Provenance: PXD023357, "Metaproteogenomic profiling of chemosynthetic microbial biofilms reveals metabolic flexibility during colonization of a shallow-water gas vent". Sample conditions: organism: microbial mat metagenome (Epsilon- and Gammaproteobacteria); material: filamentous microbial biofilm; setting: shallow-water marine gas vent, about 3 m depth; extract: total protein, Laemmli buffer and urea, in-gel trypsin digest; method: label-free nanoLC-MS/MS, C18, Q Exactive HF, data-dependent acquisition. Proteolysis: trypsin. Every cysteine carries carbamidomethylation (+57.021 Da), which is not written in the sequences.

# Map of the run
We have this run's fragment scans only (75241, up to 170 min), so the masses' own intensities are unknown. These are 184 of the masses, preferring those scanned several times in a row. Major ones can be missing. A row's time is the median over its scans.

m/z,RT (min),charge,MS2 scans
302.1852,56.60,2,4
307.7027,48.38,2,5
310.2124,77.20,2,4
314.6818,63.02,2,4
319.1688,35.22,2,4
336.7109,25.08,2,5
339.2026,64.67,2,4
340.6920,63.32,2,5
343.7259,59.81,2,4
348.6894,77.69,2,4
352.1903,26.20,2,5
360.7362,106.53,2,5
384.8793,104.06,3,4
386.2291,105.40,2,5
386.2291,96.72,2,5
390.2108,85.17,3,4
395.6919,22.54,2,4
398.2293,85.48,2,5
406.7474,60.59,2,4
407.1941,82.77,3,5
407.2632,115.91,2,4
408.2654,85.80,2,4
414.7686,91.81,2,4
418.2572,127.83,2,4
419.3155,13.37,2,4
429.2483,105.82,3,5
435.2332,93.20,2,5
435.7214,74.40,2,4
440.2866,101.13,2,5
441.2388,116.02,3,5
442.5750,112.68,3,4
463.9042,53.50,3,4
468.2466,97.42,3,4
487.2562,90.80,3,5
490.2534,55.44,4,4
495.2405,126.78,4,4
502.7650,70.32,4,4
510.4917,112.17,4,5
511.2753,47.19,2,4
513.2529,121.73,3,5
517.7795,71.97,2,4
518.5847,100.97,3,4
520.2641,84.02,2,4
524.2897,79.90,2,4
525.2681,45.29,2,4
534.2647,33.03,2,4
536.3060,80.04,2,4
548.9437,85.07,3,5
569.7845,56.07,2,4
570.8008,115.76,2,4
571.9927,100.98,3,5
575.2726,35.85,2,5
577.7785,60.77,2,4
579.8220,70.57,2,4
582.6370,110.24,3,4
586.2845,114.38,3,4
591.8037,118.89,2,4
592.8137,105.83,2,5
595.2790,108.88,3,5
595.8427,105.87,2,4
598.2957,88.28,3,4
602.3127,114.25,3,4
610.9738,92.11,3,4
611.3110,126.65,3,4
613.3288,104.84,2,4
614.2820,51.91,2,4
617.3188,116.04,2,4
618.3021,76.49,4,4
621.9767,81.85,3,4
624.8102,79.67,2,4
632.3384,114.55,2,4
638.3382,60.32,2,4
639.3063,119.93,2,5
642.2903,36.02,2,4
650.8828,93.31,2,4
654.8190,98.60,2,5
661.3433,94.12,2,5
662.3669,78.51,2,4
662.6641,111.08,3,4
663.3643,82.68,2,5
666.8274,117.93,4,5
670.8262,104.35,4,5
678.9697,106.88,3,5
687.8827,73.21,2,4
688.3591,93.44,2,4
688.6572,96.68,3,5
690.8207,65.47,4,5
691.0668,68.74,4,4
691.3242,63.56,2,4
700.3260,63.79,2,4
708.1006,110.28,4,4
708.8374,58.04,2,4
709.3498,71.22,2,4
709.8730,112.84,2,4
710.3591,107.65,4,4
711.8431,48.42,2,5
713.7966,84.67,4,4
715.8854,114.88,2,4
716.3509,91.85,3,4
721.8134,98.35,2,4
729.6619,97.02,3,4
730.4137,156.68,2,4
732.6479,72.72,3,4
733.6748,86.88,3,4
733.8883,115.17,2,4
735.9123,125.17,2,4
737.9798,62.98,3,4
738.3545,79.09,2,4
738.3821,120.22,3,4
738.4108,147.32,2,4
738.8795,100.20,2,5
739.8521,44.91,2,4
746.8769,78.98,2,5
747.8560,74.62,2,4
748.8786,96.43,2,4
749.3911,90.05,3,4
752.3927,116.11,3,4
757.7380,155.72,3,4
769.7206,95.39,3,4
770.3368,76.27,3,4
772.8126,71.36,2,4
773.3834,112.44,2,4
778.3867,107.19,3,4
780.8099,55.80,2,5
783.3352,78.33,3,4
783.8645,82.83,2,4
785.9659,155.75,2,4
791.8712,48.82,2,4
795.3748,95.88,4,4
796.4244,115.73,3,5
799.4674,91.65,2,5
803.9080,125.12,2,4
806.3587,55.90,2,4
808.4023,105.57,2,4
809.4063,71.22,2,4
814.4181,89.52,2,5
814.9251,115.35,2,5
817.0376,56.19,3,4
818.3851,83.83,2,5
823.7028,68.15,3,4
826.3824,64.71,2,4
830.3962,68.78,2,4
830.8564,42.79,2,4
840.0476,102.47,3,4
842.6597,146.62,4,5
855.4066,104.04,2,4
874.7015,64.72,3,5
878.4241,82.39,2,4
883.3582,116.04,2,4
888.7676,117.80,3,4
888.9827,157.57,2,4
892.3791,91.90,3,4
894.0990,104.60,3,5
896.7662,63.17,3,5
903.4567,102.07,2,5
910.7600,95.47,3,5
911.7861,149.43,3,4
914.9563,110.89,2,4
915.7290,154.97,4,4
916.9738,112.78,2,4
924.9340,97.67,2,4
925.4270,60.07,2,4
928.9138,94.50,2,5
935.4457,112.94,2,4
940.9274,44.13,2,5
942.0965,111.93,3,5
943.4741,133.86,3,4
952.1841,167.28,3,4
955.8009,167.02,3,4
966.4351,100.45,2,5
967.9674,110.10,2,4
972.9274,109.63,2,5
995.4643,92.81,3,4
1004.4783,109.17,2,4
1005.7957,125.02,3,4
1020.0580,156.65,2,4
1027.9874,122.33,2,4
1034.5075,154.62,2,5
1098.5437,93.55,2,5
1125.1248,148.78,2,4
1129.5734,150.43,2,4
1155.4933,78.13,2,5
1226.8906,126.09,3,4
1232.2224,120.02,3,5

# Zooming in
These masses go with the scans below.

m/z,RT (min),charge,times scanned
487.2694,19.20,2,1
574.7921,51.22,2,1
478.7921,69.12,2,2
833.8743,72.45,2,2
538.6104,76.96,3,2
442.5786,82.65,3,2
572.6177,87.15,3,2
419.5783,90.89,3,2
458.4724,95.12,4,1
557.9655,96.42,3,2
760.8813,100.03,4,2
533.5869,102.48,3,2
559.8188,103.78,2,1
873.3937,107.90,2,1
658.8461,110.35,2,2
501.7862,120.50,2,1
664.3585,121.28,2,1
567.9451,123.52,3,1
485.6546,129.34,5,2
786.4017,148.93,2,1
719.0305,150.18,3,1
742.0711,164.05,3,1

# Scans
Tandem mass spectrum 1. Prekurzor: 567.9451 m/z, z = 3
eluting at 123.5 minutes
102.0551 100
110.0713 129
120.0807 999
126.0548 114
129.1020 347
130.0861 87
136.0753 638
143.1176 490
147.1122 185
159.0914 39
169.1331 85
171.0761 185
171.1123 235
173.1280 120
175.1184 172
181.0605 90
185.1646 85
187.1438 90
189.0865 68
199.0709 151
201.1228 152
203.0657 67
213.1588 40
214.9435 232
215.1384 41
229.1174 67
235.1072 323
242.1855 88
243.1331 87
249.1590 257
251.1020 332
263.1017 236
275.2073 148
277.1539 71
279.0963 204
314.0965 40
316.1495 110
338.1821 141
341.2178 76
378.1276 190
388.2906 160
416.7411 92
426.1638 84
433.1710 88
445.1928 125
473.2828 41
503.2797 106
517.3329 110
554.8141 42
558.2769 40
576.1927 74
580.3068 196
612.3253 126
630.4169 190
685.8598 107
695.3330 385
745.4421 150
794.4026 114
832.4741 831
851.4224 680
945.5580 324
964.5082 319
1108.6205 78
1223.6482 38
Explained peaks: 102.0551 (a1+), 120.0807 (Imm-F), 129.1020 (y1-H2O+), 130.0861 (y1-NH3+), 136.0753 (Imm-Y), 147.1122 (y1+), 173.1280 (IS-CO internal), 189.0865 (a2+), 199.0709 (b2-H2O+), 201.1228 (IS internal), 203.0657 (SD internal), 215.1384 (LE-CO internal), 229.1174 (N[+0.9840]L internal), 235.1072 (DF-CO internal), 242.1855 (LK internal), 243.1331 (LE internal), 249.1590 (YI-CO internal), 251.1020 (DY-CO internal), 263.1017 (DF internal), 275.2073 (y2+), 277.1539 (YI internal), 279.0963 (DY internal), 314.0965 (b3-H2O+), 316.1495 (ISN[+0.9840] internal), 378.1276 (DFD internal), 388.2906 (y3+), 416.7411 (y7++), 426.1638 (FDY internal), 445.1928 (SN[+0.9840]LE internal), 473.2828 (y8++), 517.3329 (y4+), 554.8141 (y9++), 576.1927 (b5-H2O+), 612.3253 (y10++), 630.4169 (y5+), 685.8598 (y11++), 745.4421 (y6+), 832.4741 (y7+), 945.5580 (y8+), 1108.6205 (y9+), 1223.6482 (y10+)
Peptide candidates:
* ESDFDYISN[+0.9840]LELKK 99%

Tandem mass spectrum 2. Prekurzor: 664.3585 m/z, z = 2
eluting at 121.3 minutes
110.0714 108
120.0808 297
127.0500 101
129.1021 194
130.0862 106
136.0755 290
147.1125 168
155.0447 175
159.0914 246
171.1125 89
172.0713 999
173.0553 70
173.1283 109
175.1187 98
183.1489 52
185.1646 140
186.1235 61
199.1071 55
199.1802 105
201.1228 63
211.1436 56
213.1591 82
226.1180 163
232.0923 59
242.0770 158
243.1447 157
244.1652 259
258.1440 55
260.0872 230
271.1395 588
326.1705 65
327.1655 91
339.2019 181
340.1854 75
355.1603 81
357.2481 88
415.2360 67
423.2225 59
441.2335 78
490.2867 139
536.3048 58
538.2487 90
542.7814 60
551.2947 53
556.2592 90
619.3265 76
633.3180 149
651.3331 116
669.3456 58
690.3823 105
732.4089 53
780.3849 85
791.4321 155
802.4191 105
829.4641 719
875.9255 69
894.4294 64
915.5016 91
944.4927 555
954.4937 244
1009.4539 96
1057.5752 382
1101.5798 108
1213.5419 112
Explained peaks: 129.1021 (y1-H2O+), 130.0862 (y1-NH3+), 147.1125 (y1+), 155.0447 (b2-NH3+), 172.0713 (b2+), 183.1489 (PL-CO internal), 185.1646 (VI-CO internal), 211.1436 (PL internal), 213.1591 (VI internal), 243.1447 (a3+), 258.1440 (y2-H2O+), 271.1395 (b3+), 326.1705 (IDP internal), 340.1854 (PLE internal), 415.2360 (y7++), 441.2335 (PLET internal), 490.2867 (y4+), 619.3265 (y5+), 732.4089 (y6+), 829.4641 (y7+), 944.4927 (y8+), 1057.5752 (y9+)
Peptide candidates:
* GNVIDPLETIEK 99%

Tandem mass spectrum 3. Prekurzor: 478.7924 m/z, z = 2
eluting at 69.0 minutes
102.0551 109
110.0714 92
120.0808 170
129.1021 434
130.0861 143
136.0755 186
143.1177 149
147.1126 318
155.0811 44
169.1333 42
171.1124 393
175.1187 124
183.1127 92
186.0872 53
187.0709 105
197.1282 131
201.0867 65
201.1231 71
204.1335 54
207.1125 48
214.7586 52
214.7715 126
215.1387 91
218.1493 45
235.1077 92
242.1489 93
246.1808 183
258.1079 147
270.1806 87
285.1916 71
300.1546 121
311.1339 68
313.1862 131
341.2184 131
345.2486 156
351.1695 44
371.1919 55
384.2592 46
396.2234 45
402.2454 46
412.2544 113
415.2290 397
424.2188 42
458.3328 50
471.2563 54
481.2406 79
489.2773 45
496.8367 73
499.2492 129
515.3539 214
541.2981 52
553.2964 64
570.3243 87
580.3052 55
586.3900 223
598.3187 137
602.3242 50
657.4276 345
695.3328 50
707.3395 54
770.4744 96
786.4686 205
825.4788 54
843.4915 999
Explained peaks: 102.0551 (Imm-E), 129.1021 (y1-H2O+), 130.0861 (y1-NH3+), 143.1177 (a2+), 147.1126 (y1+), 171.1124 (b2+), 187.0709 (GE internal), 201.0867 (EA internal), 242.1489 (AGL internal), 246.1808 (y2+), 258.1079 (GEA internal), 270.1806 (GLV internal), 300.1546 (b3+), 313.1862 (AAGL internal), 341.2184 (AGLV internal), 345.2486 (y3+), 371.1919 (b4+), 424.2188 (b5-H2O+), 458.3328 (y4+), 471.2563 (a6+), 481.2406 (b6-H2O+), 499.2492 (b6+), 515.3539 (y5+), 586.3900 (y6+), 657.4276 (y7+), 786.4686 (y8+), 825.4788 (y9-H2O+), 843.4915 (y9+)
Peptide candidates:
* IGEAAGLVVK 99%

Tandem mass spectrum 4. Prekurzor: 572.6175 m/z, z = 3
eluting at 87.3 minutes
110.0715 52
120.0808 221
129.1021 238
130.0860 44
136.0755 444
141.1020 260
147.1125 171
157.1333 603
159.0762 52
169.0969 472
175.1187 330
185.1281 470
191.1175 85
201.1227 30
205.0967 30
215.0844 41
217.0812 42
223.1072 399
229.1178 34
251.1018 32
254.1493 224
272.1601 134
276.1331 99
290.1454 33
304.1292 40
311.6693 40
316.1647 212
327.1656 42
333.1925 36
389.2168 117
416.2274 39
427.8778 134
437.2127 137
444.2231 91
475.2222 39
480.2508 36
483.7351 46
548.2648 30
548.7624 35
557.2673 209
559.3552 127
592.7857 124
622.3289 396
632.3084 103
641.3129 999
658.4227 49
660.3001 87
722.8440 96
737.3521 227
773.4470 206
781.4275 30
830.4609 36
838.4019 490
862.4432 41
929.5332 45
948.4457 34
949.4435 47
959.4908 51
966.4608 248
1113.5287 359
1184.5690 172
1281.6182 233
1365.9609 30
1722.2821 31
Explained peaks: 120.0808 (Imm-F), 136.0755 (Imm-Y), 141.1020 (PA-CO internal), 157.1333 (a2+), 159.0762 (AS internal), 169.0969 (PA internal), 175.1187 (y1+), 185.1281 (b2+), 217.0812 (TD internal), 223.1072 (SY-CO internal), 251.1018 (SY internal), 254.1493 (b3-H2O+), 272.1601 (b3+), 276.1331 (FQ internal), 290.1454 (y2+), 311.6693 (y5++), 316.1647 (PAF internal), 333.1925 (GKF internal), 437.2127 (y3+), 444.2231 (PAFQ internal), 475.2222 (y8-NH3++), 483.7351 (y8++), 548.2648 (y9-H2O++), 548.7624 (y9-H2O++ 13C), 557.2673 (y9++), 592.7857 (y10++), 622.3289 (y5+), 632.3084 (y11-H2O++), 641.3129 (y11++), 660.3001 (PAFQTD internal), 722.8440 (y12++), 737.3521 (y6+), 838.4019 (y7+), 948.4457 (y8-H2O+), 949.4435 (y8-NH3+), 966.4608 (y8+), 1113.5287 (y9+), 1184.5690 (y10+), 1281.6182 (y11+)
Peptide candidates:
* LASYPAFQTDGKFDR 99%

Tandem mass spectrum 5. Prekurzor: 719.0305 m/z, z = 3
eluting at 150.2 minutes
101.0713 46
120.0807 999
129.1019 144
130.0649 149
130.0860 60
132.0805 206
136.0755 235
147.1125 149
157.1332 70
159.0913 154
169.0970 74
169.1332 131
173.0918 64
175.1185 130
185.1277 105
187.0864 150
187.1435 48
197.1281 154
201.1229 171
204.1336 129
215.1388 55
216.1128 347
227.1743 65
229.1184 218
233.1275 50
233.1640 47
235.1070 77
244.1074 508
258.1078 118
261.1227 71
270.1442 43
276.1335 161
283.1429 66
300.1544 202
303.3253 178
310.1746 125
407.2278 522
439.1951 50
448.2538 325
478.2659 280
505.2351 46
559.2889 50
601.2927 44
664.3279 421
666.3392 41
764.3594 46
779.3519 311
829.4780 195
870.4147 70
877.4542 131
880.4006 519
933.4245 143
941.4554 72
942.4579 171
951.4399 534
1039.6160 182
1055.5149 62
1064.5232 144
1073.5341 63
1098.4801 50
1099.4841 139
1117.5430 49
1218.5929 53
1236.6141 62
Explained peaks: 101.0713 (Imm-Q), 120.0807 (Imm-F), 129.1019 (y1-H2O+), 130.0860 (y1-NH3+), 136.0755 (Imm-Y), 147.1125 (y1+), 157.1332 (AL-CO internal), 159.0913 (Imm-W), 169.0970 (AP internal), 173.0918 (TA internal), 185.1277 (AL internal), 187.1435 (LT-CO internal), 197.1281 (LT-H2O internal), 201.1229 (SL internal), 215.1388 (LT internal), 216.1128 (a2+), 227.1743 (LL internal), 233.1275 (PY-CO internal), 244.1074 (b2+), 258.1078 (GEA internal), 261.1227 (PY internal), 276.1335 (FQ internal), 310.1746 (y2+), 407.2278 (y3+), 478.2659 (y4+), 664.3279 (y6+), 666.3392 (y13-H2O++), 779.3519 (y7+), 880.4006 (y8+), 933.4245 (y9-H2O+), 951.4399 (y9+), 1064.5232 (y10+), 1073.5341 (b10-H2O+), 1117.5430 (y11-H2O+), 1218.5929 (y12-H2O+), 1236.6141 (y12+)
Peptide candidates:
* GWFQSSLLTALATN[+0.9840]GEAPYK 99%

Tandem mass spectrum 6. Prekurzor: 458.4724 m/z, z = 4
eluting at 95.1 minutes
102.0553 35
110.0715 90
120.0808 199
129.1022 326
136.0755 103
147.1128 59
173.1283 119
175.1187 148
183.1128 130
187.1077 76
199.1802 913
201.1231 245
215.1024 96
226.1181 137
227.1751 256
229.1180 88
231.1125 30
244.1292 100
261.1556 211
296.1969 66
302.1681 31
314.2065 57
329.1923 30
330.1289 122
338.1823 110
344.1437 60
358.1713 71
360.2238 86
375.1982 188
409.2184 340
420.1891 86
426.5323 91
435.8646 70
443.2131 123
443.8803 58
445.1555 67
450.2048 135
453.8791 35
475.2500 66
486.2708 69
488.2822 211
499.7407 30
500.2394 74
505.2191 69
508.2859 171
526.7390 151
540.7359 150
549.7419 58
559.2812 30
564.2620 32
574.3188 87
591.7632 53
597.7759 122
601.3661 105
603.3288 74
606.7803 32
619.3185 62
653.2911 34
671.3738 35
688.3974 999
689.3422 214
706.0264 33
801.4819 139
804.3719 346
Explained peaks: nothing assigned
Peptide candidates: no confident match

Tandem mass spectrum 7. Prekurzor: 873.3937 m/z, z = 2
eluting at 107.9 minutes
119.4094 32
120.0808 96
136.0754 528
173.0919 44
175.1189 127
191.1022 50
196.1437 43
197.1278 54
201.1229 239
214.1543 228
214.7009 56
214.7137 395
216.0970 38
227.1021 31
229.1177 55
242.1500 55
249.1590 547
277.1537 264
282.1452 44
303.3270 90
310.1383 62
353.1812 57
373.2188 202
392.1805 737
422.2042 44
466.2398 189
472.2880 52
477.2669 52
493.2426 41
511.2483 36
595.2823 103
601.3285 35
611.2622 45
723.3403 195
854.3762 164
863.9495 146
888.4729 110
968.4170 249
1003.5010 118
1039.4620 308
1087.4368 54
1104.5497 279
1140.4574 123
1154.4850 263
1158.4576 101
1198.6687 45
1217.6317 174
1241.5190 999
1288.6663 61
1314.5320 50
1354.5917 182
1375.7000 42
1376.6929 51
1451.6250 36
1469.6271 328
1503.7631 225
Explained peaks: 120.0808 (Imm-F), 136.0754 (Imm-Y), 175.1189 (y1+), 201.1229 (IS internal), 229.1177 (LD internal), 249.1590 (a2+), 277.1537 (b2+), 392.1805 (b3+), 466.2398 (y4+), 595.2823 (y5+), 723.3403 (y6+), 854.3762 (y7+), 968.4170 (y8+), 1039.4620 (y9+), 1154.4850 (y10+), 1241.5190 (y11+), 1354.5917 (y12+), 1451.6250 (y13-H2O+), 1469.6271 (y13+)
Peptide candidates:
* YLDISDANMQEGSFR 99%

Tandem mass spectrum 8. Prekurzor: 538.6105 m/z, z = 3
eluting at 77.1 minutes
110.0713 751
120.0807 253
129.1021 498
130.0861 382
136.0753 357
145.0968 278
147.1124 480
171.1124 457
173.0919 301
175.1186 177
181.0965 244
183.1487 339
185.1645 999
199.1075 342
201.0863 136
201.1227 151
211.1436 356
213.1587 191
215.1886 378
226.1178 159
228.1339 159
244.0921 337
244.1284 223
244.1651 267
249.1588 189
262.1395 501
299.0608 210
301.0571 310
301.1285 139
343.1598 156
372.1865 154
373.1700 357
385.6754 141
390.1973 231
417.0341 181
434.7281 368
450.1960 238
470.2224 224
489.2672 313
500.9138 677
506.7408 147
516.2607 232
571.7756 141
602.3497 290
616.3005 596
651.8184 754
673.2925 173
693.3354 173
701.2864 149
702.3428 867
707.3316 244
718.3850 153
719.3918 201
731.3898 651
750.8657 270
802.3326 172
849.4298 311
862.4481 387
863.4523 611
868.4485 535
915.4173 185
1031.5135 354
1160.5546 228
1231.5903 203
Explained peaks: nothing assigned
Peptide candidates: no reliable match

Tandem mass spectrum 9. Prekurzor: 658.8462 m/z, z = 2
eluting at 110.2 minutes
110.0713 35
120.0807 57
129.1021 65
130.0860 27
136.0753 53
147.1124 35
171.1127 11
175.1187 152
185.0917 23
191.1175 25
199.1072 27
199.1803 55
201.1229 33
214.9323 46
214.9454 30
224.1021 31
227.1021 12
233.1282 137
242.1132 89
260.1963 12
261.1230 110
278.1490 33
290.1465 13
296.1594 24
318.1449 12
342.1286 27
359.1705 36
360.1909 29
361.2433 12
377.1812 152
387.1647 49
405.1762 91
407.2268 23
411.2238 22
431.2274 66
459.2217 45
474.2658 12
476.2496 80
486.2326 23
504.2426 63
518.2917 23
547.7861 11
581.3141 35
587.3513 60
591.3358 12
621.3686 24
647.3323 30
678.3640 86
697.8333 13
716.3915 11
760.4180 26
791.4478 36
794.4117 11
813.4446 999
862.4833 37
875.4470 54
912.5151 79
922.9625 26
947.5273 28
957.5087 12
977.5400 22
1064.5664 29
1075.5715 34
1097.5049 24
Explained peaks: 136.0753 (Imm-Y), 175.1187 (y1+), 199.1072 (PE-CO internal), 224.1021 (b3-H2O+), 227.1021 (PE internal), 233.1282 (PY-CO internal), 242.1132 (b3+), 261.1230 (PY internal), 290.1465 (y2+), 318.1449 (GPY internal), 360.1909 (PYV internal), 377.1812 (a4+), 387.1647 (b4-H2O+), 405.1762 (b4+), 407.2268 (y7++), 411.2238 (PEIA internal), 474.2658 (y4+), 476.2496 (a5+), 486.2326 (b5-H2O+), 504.2426 (b5+), 587.3513 (y5+), 716.3915 (y6+), 813.4446 (y7+), 912.5151 (y8+), 1075.5715 (y9+)
Peptide candidates:
* SGPYVPEIAIDR 99%

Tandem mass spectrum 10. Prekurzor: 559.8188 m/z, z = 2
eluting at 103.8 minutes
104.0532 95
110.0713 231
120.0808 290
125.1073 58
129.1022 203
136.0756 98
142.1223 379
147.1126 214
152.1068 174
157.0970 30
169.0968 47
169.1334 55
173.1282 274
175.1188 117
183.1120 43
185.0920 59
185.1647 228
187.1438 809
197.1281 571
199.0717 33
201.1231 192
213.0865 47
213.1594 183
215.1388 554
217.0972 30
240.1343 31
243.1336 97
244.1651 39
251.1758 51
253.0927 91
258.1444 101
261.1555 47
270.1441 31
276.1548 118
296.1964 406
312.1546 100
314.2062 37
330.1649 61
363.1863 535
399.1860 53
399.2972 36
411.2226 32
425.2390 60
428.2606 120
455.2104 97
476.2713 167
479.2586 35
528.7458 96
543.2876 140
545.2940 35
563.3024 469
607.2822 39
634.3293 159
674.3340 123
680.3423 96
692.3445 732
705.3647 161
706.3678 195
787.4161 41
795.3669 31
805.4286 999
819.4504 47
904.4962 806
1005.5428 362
Explained peaks: 129.1022 (y1-H2O+), 147.1126 (y1+), 173.1282 (TV-CO internal), 183.1120 (TV-H2O internal), 185.1647 (VL-CO internal), 187.1438 (a2+), 197.1281 (b2-H2O+), 201.1231 (TV internal), 213.1594 (VL internal), 215.1388 (b2+), 243.1336 (LE internal), 258.1444 (y2-H2O+), 276.1548 (y2+), 296.1964 (b3-H2O+), 312.1546 (LES-H2O internal), 314.2062 (b3+), 330.1649 (LES internal), 363.1863 (y3+), 476.2713 (y4+), 545.2940 (y5-H2O+), 563.3024 (y5+), 674.3340 (y6-H2O+), 692.3445 (y6+), 787.4161 (y7-H2O+), 805.4286 (y7+), 904.4962 (y8+), 1005.5428 (y9+)
Peptide candidates:
* LTVLESLSEK 99%

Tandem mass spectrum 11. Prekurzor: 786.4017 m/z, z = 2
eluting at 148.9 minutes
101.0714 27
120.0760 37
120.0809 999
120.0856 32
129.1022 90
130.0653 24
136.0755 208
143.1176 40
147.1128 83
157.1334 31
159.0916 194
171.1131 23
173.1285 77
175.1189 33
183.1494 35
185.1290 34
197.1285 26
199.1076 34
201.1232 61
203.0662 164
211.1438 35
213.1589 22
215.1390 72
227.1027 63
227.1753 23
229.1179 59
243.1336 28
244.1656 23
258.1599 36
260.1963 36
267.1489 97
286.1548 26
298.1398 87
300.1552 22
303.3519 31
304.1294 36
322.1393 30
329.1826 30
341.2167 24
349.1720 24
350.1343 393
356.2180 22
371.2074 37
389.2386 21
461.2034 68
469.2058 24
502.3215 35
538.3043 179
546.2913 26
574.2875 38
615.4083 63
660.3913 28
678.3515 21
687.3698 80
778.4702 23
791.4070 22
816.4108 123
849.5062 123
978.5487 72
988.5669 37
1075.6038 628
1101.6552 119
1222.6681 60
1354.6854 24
Explained peaks: 120.0809 (Imm-F), 129.1022 (y1-H2O+), 136.0755 (Imm-Y), 147.1128 (y1+), 199.1076 (PE-CO internal), 203.0662 (b2+), 215.1390 (LE-CO internal), 227.1027 (PE internal), 227.1753 (LL internal), 243.1336 (LE internal), 260.1963 (y2+), 298.1398 (PEA internal), 322.1393 (a3+), 350.1343 (b3+), 356.2180 (LLE internal), 389.2386 (y3+), 461.2034 (PEAY internal), 502.3215 (y4+), 538.3043 (y9++), 574.2875 (PEAYL internal), 615.4083 (y5+), 687.3698 (PEAYLL internal), 778.4702 (y6+), 849.5062 (y7+), 978.5487 (y8+), 1075.6038 (y9+), 1222.6681 (y10+)
Peptide candidates:
* SDFFPEAYLLELK 99%

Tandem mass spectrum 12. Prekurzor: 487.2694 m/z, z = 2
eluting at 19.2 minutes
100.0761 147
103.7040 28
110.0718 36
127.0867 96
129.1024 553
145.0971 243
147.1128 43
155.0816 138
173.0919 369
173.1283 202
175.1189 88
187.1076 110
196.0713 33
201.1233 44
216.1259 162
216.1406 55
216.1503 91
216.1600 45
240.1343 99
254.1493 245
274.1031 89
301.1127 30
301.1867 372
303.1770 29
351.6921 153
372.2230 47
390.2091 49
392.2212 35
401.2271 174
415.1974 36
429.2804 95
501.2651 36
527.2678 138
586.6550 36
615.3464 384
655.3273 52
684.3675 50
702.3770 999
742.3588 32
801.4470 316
Explained peaks: 129.1024 (y1-H2O+), 145.0971 (a2+), 147.1128 (y1+), 155.0816 (b2-H2O+), 173.0919 (b2+), 173.1283 (TV-CO internal), 187.1076 (y2-NH3+), 201.1233 (TV internal), 254.1493 (b3-H2O+), 274.1031 (SGE internal), 301.1867 (y3+), 351.6921 (y7++), 392.2212 (y8-H2O++), 401.2271 (y8++), 429.2804 (y4+), 615.3464 (y6+), 684.3675 (y7-H2O+), 702.3770 (y7+), 801.4470 (y8+)
Peptide candidates:
* ATVSGEKPGK 99%

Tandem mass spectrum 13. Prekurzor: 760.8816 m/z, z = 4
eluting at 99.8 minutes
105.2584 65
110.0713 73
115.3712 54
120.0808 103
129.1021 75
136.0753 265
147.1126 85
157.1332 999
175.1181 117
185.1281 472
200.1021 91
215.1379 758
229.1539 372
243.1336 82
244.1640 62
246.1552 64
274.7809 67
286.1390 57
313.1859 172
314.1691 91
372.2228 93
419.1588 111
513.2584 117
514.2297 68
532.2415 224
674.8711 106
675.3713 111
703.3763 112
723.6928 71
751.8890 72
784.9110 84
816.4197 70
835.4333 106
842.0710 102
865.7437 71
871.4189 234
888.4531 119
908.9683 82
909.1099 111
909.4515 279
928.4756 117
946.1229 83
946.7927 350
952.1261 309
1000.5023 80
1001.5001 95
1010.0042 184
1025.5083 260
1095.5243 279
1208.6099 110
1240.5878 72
Explained peaks: 110.0713 (Imm-H), 120.0808 (Imm-F), 136.0753 (Imm-Y), 157.1332 (a2+), 175.1181 (y1+), 185.1281 (b2+), 215.1379 (IE-CO internal), 243.1336 (IE internal), 314.1691 (b3+), 513.2584 (y8++), 674.8711 (y11++), 675.3713 (y11++ 13C), 703.3763 (y12++), 784.9110 (y13++), 835.4333 (y14++), 871.4189 (y7-NH3+), 888.4531 (y7+), 908.9683 (y15++), 909.4515 (y23+++), 1010.0042 (y17++), 1025.5083 (y8+)
Peptide candidates:
* AIEIAEEHKN[+0.9840]SFTYGPLIHNKDEINR picked at isotope +1 90%

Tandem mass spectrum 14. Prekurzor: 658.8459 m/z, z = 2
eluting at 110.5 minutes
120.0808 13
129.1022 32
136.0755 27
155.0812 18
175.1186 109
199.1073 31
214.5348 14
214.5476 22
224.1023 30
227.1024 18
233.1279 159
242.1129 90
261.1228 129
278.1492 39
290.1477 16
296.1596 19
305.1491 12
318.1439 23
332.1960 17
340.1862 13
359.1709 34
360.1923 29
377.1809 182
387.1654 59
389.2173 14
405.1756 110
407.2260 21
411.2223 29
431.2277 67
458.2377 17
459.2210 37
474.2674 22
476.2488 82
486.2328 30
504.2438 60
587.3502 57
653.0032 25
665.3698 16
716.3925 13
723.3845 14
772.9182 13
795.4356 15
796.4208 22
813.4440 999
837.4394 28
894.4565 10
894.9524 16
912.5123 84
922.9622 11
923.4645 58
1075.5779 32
Same precursor as scan 9 and at about the same time. Recurring here: scan 9's y2+, y4+, y5+, y6+, y7+, y7++, y8+ and y9+.
Explained peaks: 136.0755 (Imm-Y), 155.0812 (GP internal), 175.1186 (y1+), 199.1073 (PE-CO internal), 224.1023 (b3-H2O+), 227.1024 (PE internal), 233.1279 (PY-CO internal), 242.1129 (b3+), 261.1228 (PY internal), 290.1477 (y2+), 318.1439 (GPY internal), 340.1862 (PEI internal), 360.1923 (PYV internal), 377.1809 (a4+), 387.1654 (b4-H2O+), 405.1756 (b4+), 407.2260 (y7++), 411.2223 (PEIA internal), 474.2674 (y4+), 476.2488 (a5+), 486.2328 (b5-H2O+), 504.2438 (b5+), 587.3502 (y5+), 716.3925 (y6+), 795.4356 (y7-H2O+), 796.4208 (y7-NH3+), 813.4440 (y7+), 912.5123 (y8+), 1075.5779 (y9+)
Peptide candidates:
* SGPYVPEIAIDR 99%

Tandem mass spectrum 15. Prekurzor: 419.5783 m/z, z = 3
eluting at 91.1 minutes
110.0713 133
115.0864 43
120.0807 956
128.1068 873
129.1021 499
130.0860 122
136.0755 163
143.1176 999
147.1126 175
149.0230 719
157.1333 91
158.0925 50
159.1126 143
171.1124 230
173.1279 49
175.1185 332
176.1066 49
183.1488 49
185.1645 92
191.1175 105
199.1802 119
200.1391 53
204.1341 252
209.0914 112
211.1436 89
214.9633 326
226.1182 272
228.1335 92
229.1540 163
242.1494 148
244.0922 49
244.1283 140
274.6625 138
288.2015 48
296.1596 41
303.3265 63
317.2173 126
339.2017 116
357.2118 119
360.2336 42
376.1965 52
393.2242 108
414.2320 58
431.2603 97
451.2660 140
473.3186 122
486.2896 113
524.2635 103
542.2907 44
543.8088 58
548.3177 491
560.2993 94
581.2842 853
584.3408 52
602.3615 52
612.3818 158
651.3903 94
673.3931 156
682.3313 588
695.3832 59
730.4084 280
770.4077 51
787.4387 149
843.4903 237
Explained peaks: 129.1021 (y1-H2O+), 130.0860 (y1-NH3+), 143.1176 (a2+), 147.1126 (y1+), 159.1126 (y3++), 171.1124 (b2+), 204.1341 (y2+), 317.2173 (y3+), 357.2118 (LDK internal), 414.2320 (b4+), 431.2603 (y4+), 542.2907 (y5-H2O+), 543.8088 (y10++), 560.2993 (y5+), 584.3408 (b6+), 673.3931 (y6+), 730.4084 (y7+), 843.4903 (y8+)
Peptide candidates:
* GLDKLGLENIGK 99%

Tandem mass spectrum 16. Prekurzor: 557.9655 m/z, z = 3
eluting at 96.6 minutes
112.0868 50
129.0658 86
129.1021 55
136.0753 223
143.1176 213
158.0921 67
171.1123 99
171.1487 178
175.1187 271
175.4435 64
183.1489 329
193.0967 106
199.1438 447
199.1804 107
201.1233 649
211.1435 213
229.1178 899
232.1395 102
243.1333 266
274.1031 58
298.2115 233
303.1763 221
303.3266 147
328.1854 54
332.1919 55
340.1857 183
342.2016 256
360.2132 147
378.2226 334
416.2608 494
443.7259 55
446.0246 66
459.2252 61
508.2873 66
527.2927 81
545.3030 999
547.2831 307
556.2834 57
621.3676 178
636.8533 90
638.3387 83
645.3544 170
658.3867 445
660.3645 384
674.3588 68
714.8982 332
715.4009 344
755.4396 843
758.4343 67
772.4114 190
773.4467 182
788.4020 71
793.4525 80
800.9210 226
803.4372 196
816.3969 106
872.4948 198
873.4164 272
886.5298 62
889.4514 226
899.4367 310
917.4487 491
Explained peaks: 112.0868 (Imm-R-NH3), 129.0658 (b2+), 136.0753 (Imm-Y), 158.0921 (y1-NH3+), 175.1187 (y1+), 183.1489 (PL-CO internal), 211.1435 (PL internal), 232.1395 (y2+), 243.1333 (LE internal), 303.1763 (y3+), 340.1857 (PLE internal), 378.2226 (y7++), 416.2608 (y4+), 459.2252 (b9++), 527.2927 (y5-H2O+), 545.3030 (y5+), 556.2834 (b6+), 636.8533 (y11++), 658.3867 (y6+), 714.8982 (y13++), 715.4009 (y13++ 13C), 755.4396 (y7+), 772.4114 (y14++), 788.4020 (a8+), 800.9210 (y15++), 816.3969 (b8+), 889.4514 (a9+), 899.4367 (b9-H2O+), 917.4487 (b9+)
Peptide candidates:
* AGDGVRPYTPLELAGR 99%

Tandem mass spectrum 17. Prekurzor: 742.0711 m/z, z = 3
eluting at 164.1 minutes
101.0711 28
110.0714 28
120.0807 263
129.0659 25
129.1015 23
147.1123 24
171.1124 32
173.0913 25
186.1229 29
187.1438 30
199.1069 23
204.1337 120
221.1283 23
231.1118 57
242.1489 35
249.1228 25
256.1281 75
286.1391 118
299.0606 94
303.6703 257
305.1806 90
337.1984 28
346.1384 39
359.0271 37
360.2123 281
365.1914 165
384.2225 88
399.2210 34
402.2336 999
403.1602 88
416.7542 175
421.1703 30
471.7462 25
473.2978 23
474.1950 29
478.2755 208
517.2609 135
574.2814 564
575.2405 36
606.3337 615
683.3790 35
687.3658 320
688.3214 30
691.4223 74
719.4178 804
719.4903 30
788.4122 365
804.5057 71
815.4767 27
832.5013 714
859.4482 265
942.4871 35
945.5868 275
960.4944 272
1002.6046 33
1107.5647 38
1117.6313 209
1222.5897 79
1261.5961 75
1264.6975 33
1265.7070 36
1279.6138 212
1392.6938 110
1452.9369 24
Explained peaks: 101.0711 (Imm-Q), 110.0714 (Imm-H), 120.0807 (Imm-F), 129.0659 (GA internal), 129.1015 (y1-H2O+), 147.1123 (y1+), 171.1124 (IG internal), 173.0913 (TA internal), 186.1229 (y2-H2O+), 199.1069 (PT internal), 204.1337 (y2+), 221.1283 (FT-CO internal), 231.1118 (FT-H2O internal), 242.1489 (QL internal), 249.1228 (FT internal), 256.1281 (PTG internal), 286.1391 (IGD internal), 303.6703 (b6++), 305.1806 (y3+), 360.2123 (b7++), 384.2225 (y4-H2O+), 399.2210 (LIGD internal), 402.2336 (y4+), 416.7542 (b8++), 421.1703 (GDFT internal), 471.7462 (y10-H2O++), 473.2978 (b9++), 478.2755 (b5+), 517.2609 (y5+), 574.2814 (y6+), 606.3337 (b6+), 683.3790 (b13++), 687.3658 (y7+), 691.4223 (a7+), 719.4178 (b7+), 788.4122 (y8+), 804.5057 (a8+), 815.4767 (b8-NH3+), 832.5013 (b8+), 859.4482 (y9+), 942.4871 (y10-H2O+), 945.5868 (b9+), 960.4944 (y10+), 1002.6046 (b10+), 1107.5647 (y11+), 1117.6313 (b11+), 1222.5897 (y12+), 1261.5961 (y13-H2O+), 1264.6975 (b12+), 1265.7070 (b12+ 13C), 1279.6138 (y13+), 1392.6938 (y14+)
Peptide candidates:
* HGAIVQLLIGDFTATIGDPTGK 98%

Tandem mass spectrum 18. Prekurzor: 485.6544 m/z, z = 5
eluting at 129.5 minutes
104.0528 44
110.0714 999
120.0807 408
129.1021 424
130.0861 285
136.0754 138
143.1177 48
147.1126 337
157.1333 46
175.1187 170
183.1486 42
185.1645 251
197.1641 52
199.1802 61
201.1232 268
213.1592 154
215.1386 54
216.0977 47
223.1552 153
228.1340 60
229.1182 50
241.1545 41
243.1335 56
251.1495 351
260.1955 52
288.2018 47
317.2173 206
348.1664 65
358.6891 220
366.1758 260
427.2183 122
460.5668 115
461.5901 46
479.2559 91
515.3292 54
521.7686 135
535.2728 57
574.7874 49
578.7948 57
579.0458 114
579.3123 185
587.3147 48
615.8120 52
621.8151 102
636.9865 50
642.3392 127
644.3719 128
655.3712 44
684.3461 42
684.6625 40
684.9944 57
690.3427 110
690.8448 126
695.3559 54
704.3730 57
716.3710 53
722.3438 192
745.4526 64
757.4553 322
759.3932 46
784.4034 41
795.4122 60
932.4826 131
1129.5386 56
Explained peaks: 110.0714 (Imm-H), 120.0807 (Imm-F), 129.1021 (y1-H2O+), 130.0861 (y1-NH3+), 147.1126 (y1+), 201.1232 (a2+), 223.1552 (IH-CO internal), 228.1340 (IN internal), 229.1182 (b2+), 251.1495 (IH internal), 260.1955 (y2+), 317.2173 (y3+), 358.6891 (y6++), 366.1758 (DIH internal), 427.2183 (y7++), 460.5668 (y11+++), 479.2559 (b4+), 579.3123 (y5+), 621.8151 (y10++), 690.3427 (y11++), 690.8448 (y11++ 13C), 716.3710 (y6+), 795.4122 (y13++), 932.4826 (b8+), 1129.5386 (y9+)
Peptide candidates:
* IDIHINEPLHLFEHHFDGIK 70%
* IDLHINEPLHLFEHHFDGIK 30%

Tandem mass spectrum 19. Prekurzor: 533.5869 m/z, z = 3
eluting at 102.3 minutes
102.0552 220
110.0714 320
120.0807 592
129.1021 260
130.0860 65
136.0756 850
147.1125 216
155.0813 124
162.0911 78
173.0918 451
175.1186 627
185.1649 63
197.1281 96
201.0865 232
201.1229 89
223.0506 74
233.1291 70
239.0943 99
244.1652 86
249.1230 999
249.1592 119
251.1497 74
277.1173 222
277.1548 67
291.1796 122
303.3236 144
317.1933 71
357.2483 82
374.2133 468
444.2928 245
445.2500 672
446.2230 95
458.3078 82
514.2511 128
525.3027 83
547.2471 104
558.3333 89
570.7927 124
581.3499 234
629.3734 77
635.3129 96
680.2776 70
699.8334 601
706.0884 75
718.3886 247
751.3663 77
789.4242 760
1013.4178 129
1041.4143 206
Explained peaks: nothing assigned
Peptide candidates: none found

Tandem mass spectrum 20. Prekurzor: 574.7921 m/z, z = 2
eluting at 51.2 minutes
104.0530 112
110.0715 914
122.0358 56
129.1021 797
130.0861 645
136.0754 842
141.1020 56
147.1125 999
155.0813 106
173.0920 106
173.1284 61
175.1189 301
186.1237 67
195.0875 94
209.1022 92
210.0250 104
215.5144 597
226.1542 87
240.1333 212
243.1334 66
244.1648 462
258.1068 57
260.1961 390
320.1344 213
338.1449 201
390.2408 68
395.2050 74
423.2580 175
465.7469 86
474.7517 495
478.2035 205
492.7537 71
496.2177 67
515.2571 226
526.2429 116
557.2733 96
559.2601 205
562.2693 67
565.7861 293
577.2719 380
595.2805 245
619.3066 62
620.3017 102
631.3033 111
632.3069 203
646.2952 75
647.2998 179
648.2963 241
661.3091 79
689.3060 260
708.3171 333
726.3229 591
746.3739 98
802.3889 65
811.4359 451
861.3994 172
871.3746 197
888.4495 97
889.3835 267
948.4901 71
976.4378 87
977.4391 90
Explained peaks: 104.0530 (Imm-M), 110.0715 (Imm-H), 129.1021 (y1-H2O+), 130.0861 (y1-NH3+), 136.0754 (Imm-Y), 147.1125 (y1+), 173.0920 (a2+), 195.0875 (HG internal), 209.1022 (AH internal), 260.1961 (y2+), 320.1344 (b3-H2O+), 338.1449 (b3+), 395.2050 (HGTV internal), 423.2580 (y3+), 465.7469 (y8-H2O++), 474.7517 (y8++), 478.2035 (b5-H2O+), 496.2177 (b5+), 565.7861 (precursor-H2O++), 577.2719 (b6-H2O+), 595.2805 (b6+), 708.3171 (b7-H2O+), 726.3229 (b7+), 811.4359 (y7+), 871.3746 (b8-H2O+), 889.3835 (b8+), 948.4901 (y8+)
Peptide candidates:
* EAHGTVMYIK 99%

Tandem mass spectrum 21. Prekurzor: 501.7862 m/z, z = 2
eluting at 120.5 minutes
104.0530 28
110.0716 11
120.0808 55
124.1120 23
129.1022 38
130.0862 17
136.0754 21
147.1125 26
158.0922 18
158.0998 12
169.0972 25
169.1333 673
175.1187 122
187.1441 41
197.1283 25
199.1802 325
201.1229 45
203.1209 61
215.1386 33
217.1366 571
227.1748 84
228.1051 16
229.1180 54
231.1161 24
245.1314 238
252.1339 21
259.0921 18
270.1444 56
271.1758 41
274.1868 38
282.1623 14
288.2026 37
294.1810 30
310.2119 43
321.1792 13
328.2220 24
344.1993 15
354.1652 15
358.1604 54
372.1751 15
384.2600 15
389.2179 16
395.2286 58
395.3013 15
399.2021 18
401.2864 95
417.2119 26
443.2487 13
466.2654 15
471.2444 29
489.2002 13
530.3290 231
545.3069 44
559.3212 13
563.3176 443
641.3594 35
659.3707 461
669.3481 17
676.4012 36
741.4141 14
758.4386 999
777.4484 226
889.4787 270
Explained peaks: 104.0530 (Imm-M), 158.0922 (y1-NH3+), 175.1187 (y1+), 199.1802 (IL-CO internal), 201.1229 (VE-CO internal), 203.1209 (MV-CO internal), 217.1366 (a2+), 227.1748 (IL internal), 229.1180 (VE internal), 231.1161 (MV internal), 245.1314 (b2+), 259.0921 (EE internal), 271.1758 (y2-NH3+), 288.2026 (y2+), 344.1993 (b3+), 354.1652 (EEI-H2O internal), 358.1604 (VEE internal), 372.1751 (EEI internal), 384.2600 (y3-NH3+), 401.2864 (y3+), 471.2444 (VEEI internal), 489.2002 (MVEE internal), 530.3290 (y4+), 641.3594 (y5-H2O+), 659.3707 (y5+), 741.4141 (y6-NH3+), 758.4386 (y6+), 889.4787 (y7+)
Peptide candidates:
* LMVEEILR 99%

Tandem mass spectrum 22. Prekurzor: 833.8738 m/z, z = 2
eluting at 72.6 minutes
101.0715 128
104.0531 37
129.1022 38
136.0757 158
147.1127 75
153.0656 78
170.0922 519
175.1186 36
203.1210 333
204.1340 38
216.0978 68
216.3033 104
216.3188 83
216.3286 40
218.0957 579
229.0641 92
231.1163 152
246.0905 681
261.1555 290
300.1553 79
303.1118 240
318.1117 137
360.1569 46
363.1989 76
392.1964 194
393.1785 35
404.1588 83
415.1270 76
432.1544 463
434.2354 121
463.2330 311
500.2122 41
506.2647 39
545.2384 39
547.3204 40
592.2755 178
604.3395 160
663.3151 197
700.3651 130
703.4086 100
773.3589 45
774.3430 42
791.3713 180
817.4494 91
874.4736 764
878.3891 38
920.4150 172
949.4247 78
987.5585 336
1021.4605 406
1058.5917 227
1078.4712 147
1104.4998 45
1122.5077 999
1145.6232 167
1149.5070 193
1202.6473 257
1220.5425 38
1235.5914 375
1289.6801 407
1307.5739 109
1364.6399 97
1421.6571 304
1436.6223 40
Explained peaks: 104.0531 (Imm-M), 129.1022 (y1-H2O+), 147.1127 (y1+), 203.1210 (a2+), 231.1163 (b2+), 360.1569 (b3+), 393.1785 (y3+), 500.2122 (b5-H2O+), 506.2647 (y4+), 878.3891 (y7+), 949.4247 (y8+), 1078.4712 (y9+), 1149.5070 (y10+), 1220.5425 (y11+), 1307.5739 (y12+), 1436.6223 (y13+)
Peptide candidates:
* MVESAAEANEELMDK 90%

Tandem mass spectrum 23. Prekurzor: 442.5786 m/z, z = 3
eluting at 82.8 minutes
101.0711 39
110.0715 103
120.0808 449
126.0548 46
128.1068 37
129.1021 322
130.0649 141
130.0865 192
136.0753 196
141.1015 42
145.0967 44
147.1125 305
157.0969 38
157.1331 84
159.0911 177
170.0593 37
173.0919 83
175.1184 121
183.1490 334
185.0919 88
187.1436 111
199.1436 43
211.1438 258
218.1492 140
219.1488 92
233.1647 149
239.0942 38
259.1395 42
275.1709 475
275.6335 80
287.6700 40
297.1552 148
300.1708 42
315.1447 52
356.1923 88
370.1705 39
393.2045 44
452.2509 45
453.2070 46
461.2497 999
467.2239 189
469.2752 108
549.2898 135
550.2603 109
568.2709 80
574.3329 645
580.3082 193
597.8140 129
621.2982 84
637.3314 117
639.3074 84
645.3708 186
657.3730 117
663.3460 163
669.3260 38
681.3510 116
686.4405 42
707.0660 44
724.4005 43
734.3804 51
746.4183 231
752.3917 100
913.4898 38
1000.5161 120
Explained peaks: 101.0711 (Imm-Q), 129.1021 (y1-H2O+), 130.0865 (y1-NH3+), 145.0967 (TA-CO internal), 147.1125 (y1+), 157.0969 (PS-CO internal), 159.0911 (Imm-W), 173.0919 (TA internal), 183.1490 (a2+), 185.0919 (PS internal), 211.1438 (b2+), 218.1492 (y2+), 275.1709 (y3+), 287.6700 (y5++), 300.1708 (IW internal), 315.1447 (WGA internal), 370.1705 (PSGQ internal), 452.2509 (b5+), 461.2497 (y4+), 467.2239 (PPSGQ internal), 549.2898 (y11-H2O++), 568.2709 (PPSGQT internal), 574.3329 (y5+), 580.3082 (b6+), 597.8140 (y12-H2O++), 645.3708 (y6+), 663.3460 (b7-H2O+), 681.3510 (b7+), 724.4005 (a8+), 734.3804 (b8-H2O+), 746.4183 (y7+), 752.3917 (b8+), 913.4898 (y9-H2O+), 1000.5161 (y10-H2O+)
Peptide candidates:
* IPPSGQTAIWGAK 99%

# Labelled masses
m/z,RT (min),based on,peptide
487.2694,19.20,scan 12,ATVSGEKPGK
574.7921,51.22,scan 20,EAHGTVMYIK
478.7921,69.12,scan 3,IGEAAGLVVK
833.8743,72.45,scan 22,MVESAAEANEELMDK
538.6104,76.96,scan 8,unknown
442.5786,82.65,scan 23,IPPSGQTAIWGAK
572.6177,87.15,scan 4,LASYPAFQTDGKFDR
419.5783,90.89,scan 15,GLDKLGLENIGK
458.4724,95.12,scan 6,unknown
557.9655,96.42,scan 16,AGDGVRPYTPLELAGR
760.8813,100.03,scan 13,AIEIAEEHKN[+0.9840]SFTYGPLIHNKDEINR picked at isotope +1
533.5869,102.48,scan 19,unknown
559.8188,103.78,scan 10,LTVLESLSEK
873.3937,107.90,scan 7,YLDISDANMQEGSFR
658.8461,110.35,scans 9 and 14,SGPYVPEIAIDR
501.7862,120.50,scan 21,LMVEEILR
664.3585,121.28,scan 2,GNVIDPLETIEK
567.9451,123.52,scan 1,ESDFDYISN[+0.9840]LELKK
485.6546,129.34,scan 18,IDIHINEPLHLFEHHFDGIK (I or L uncertain)
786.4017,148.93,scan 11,SDFFPEAYLLELK
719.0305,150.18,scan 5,GWFQSSLLTALATN[+0.9840]GEAPYK
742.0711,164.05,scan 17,HGAIVQLLIGDFTATIGDPTGK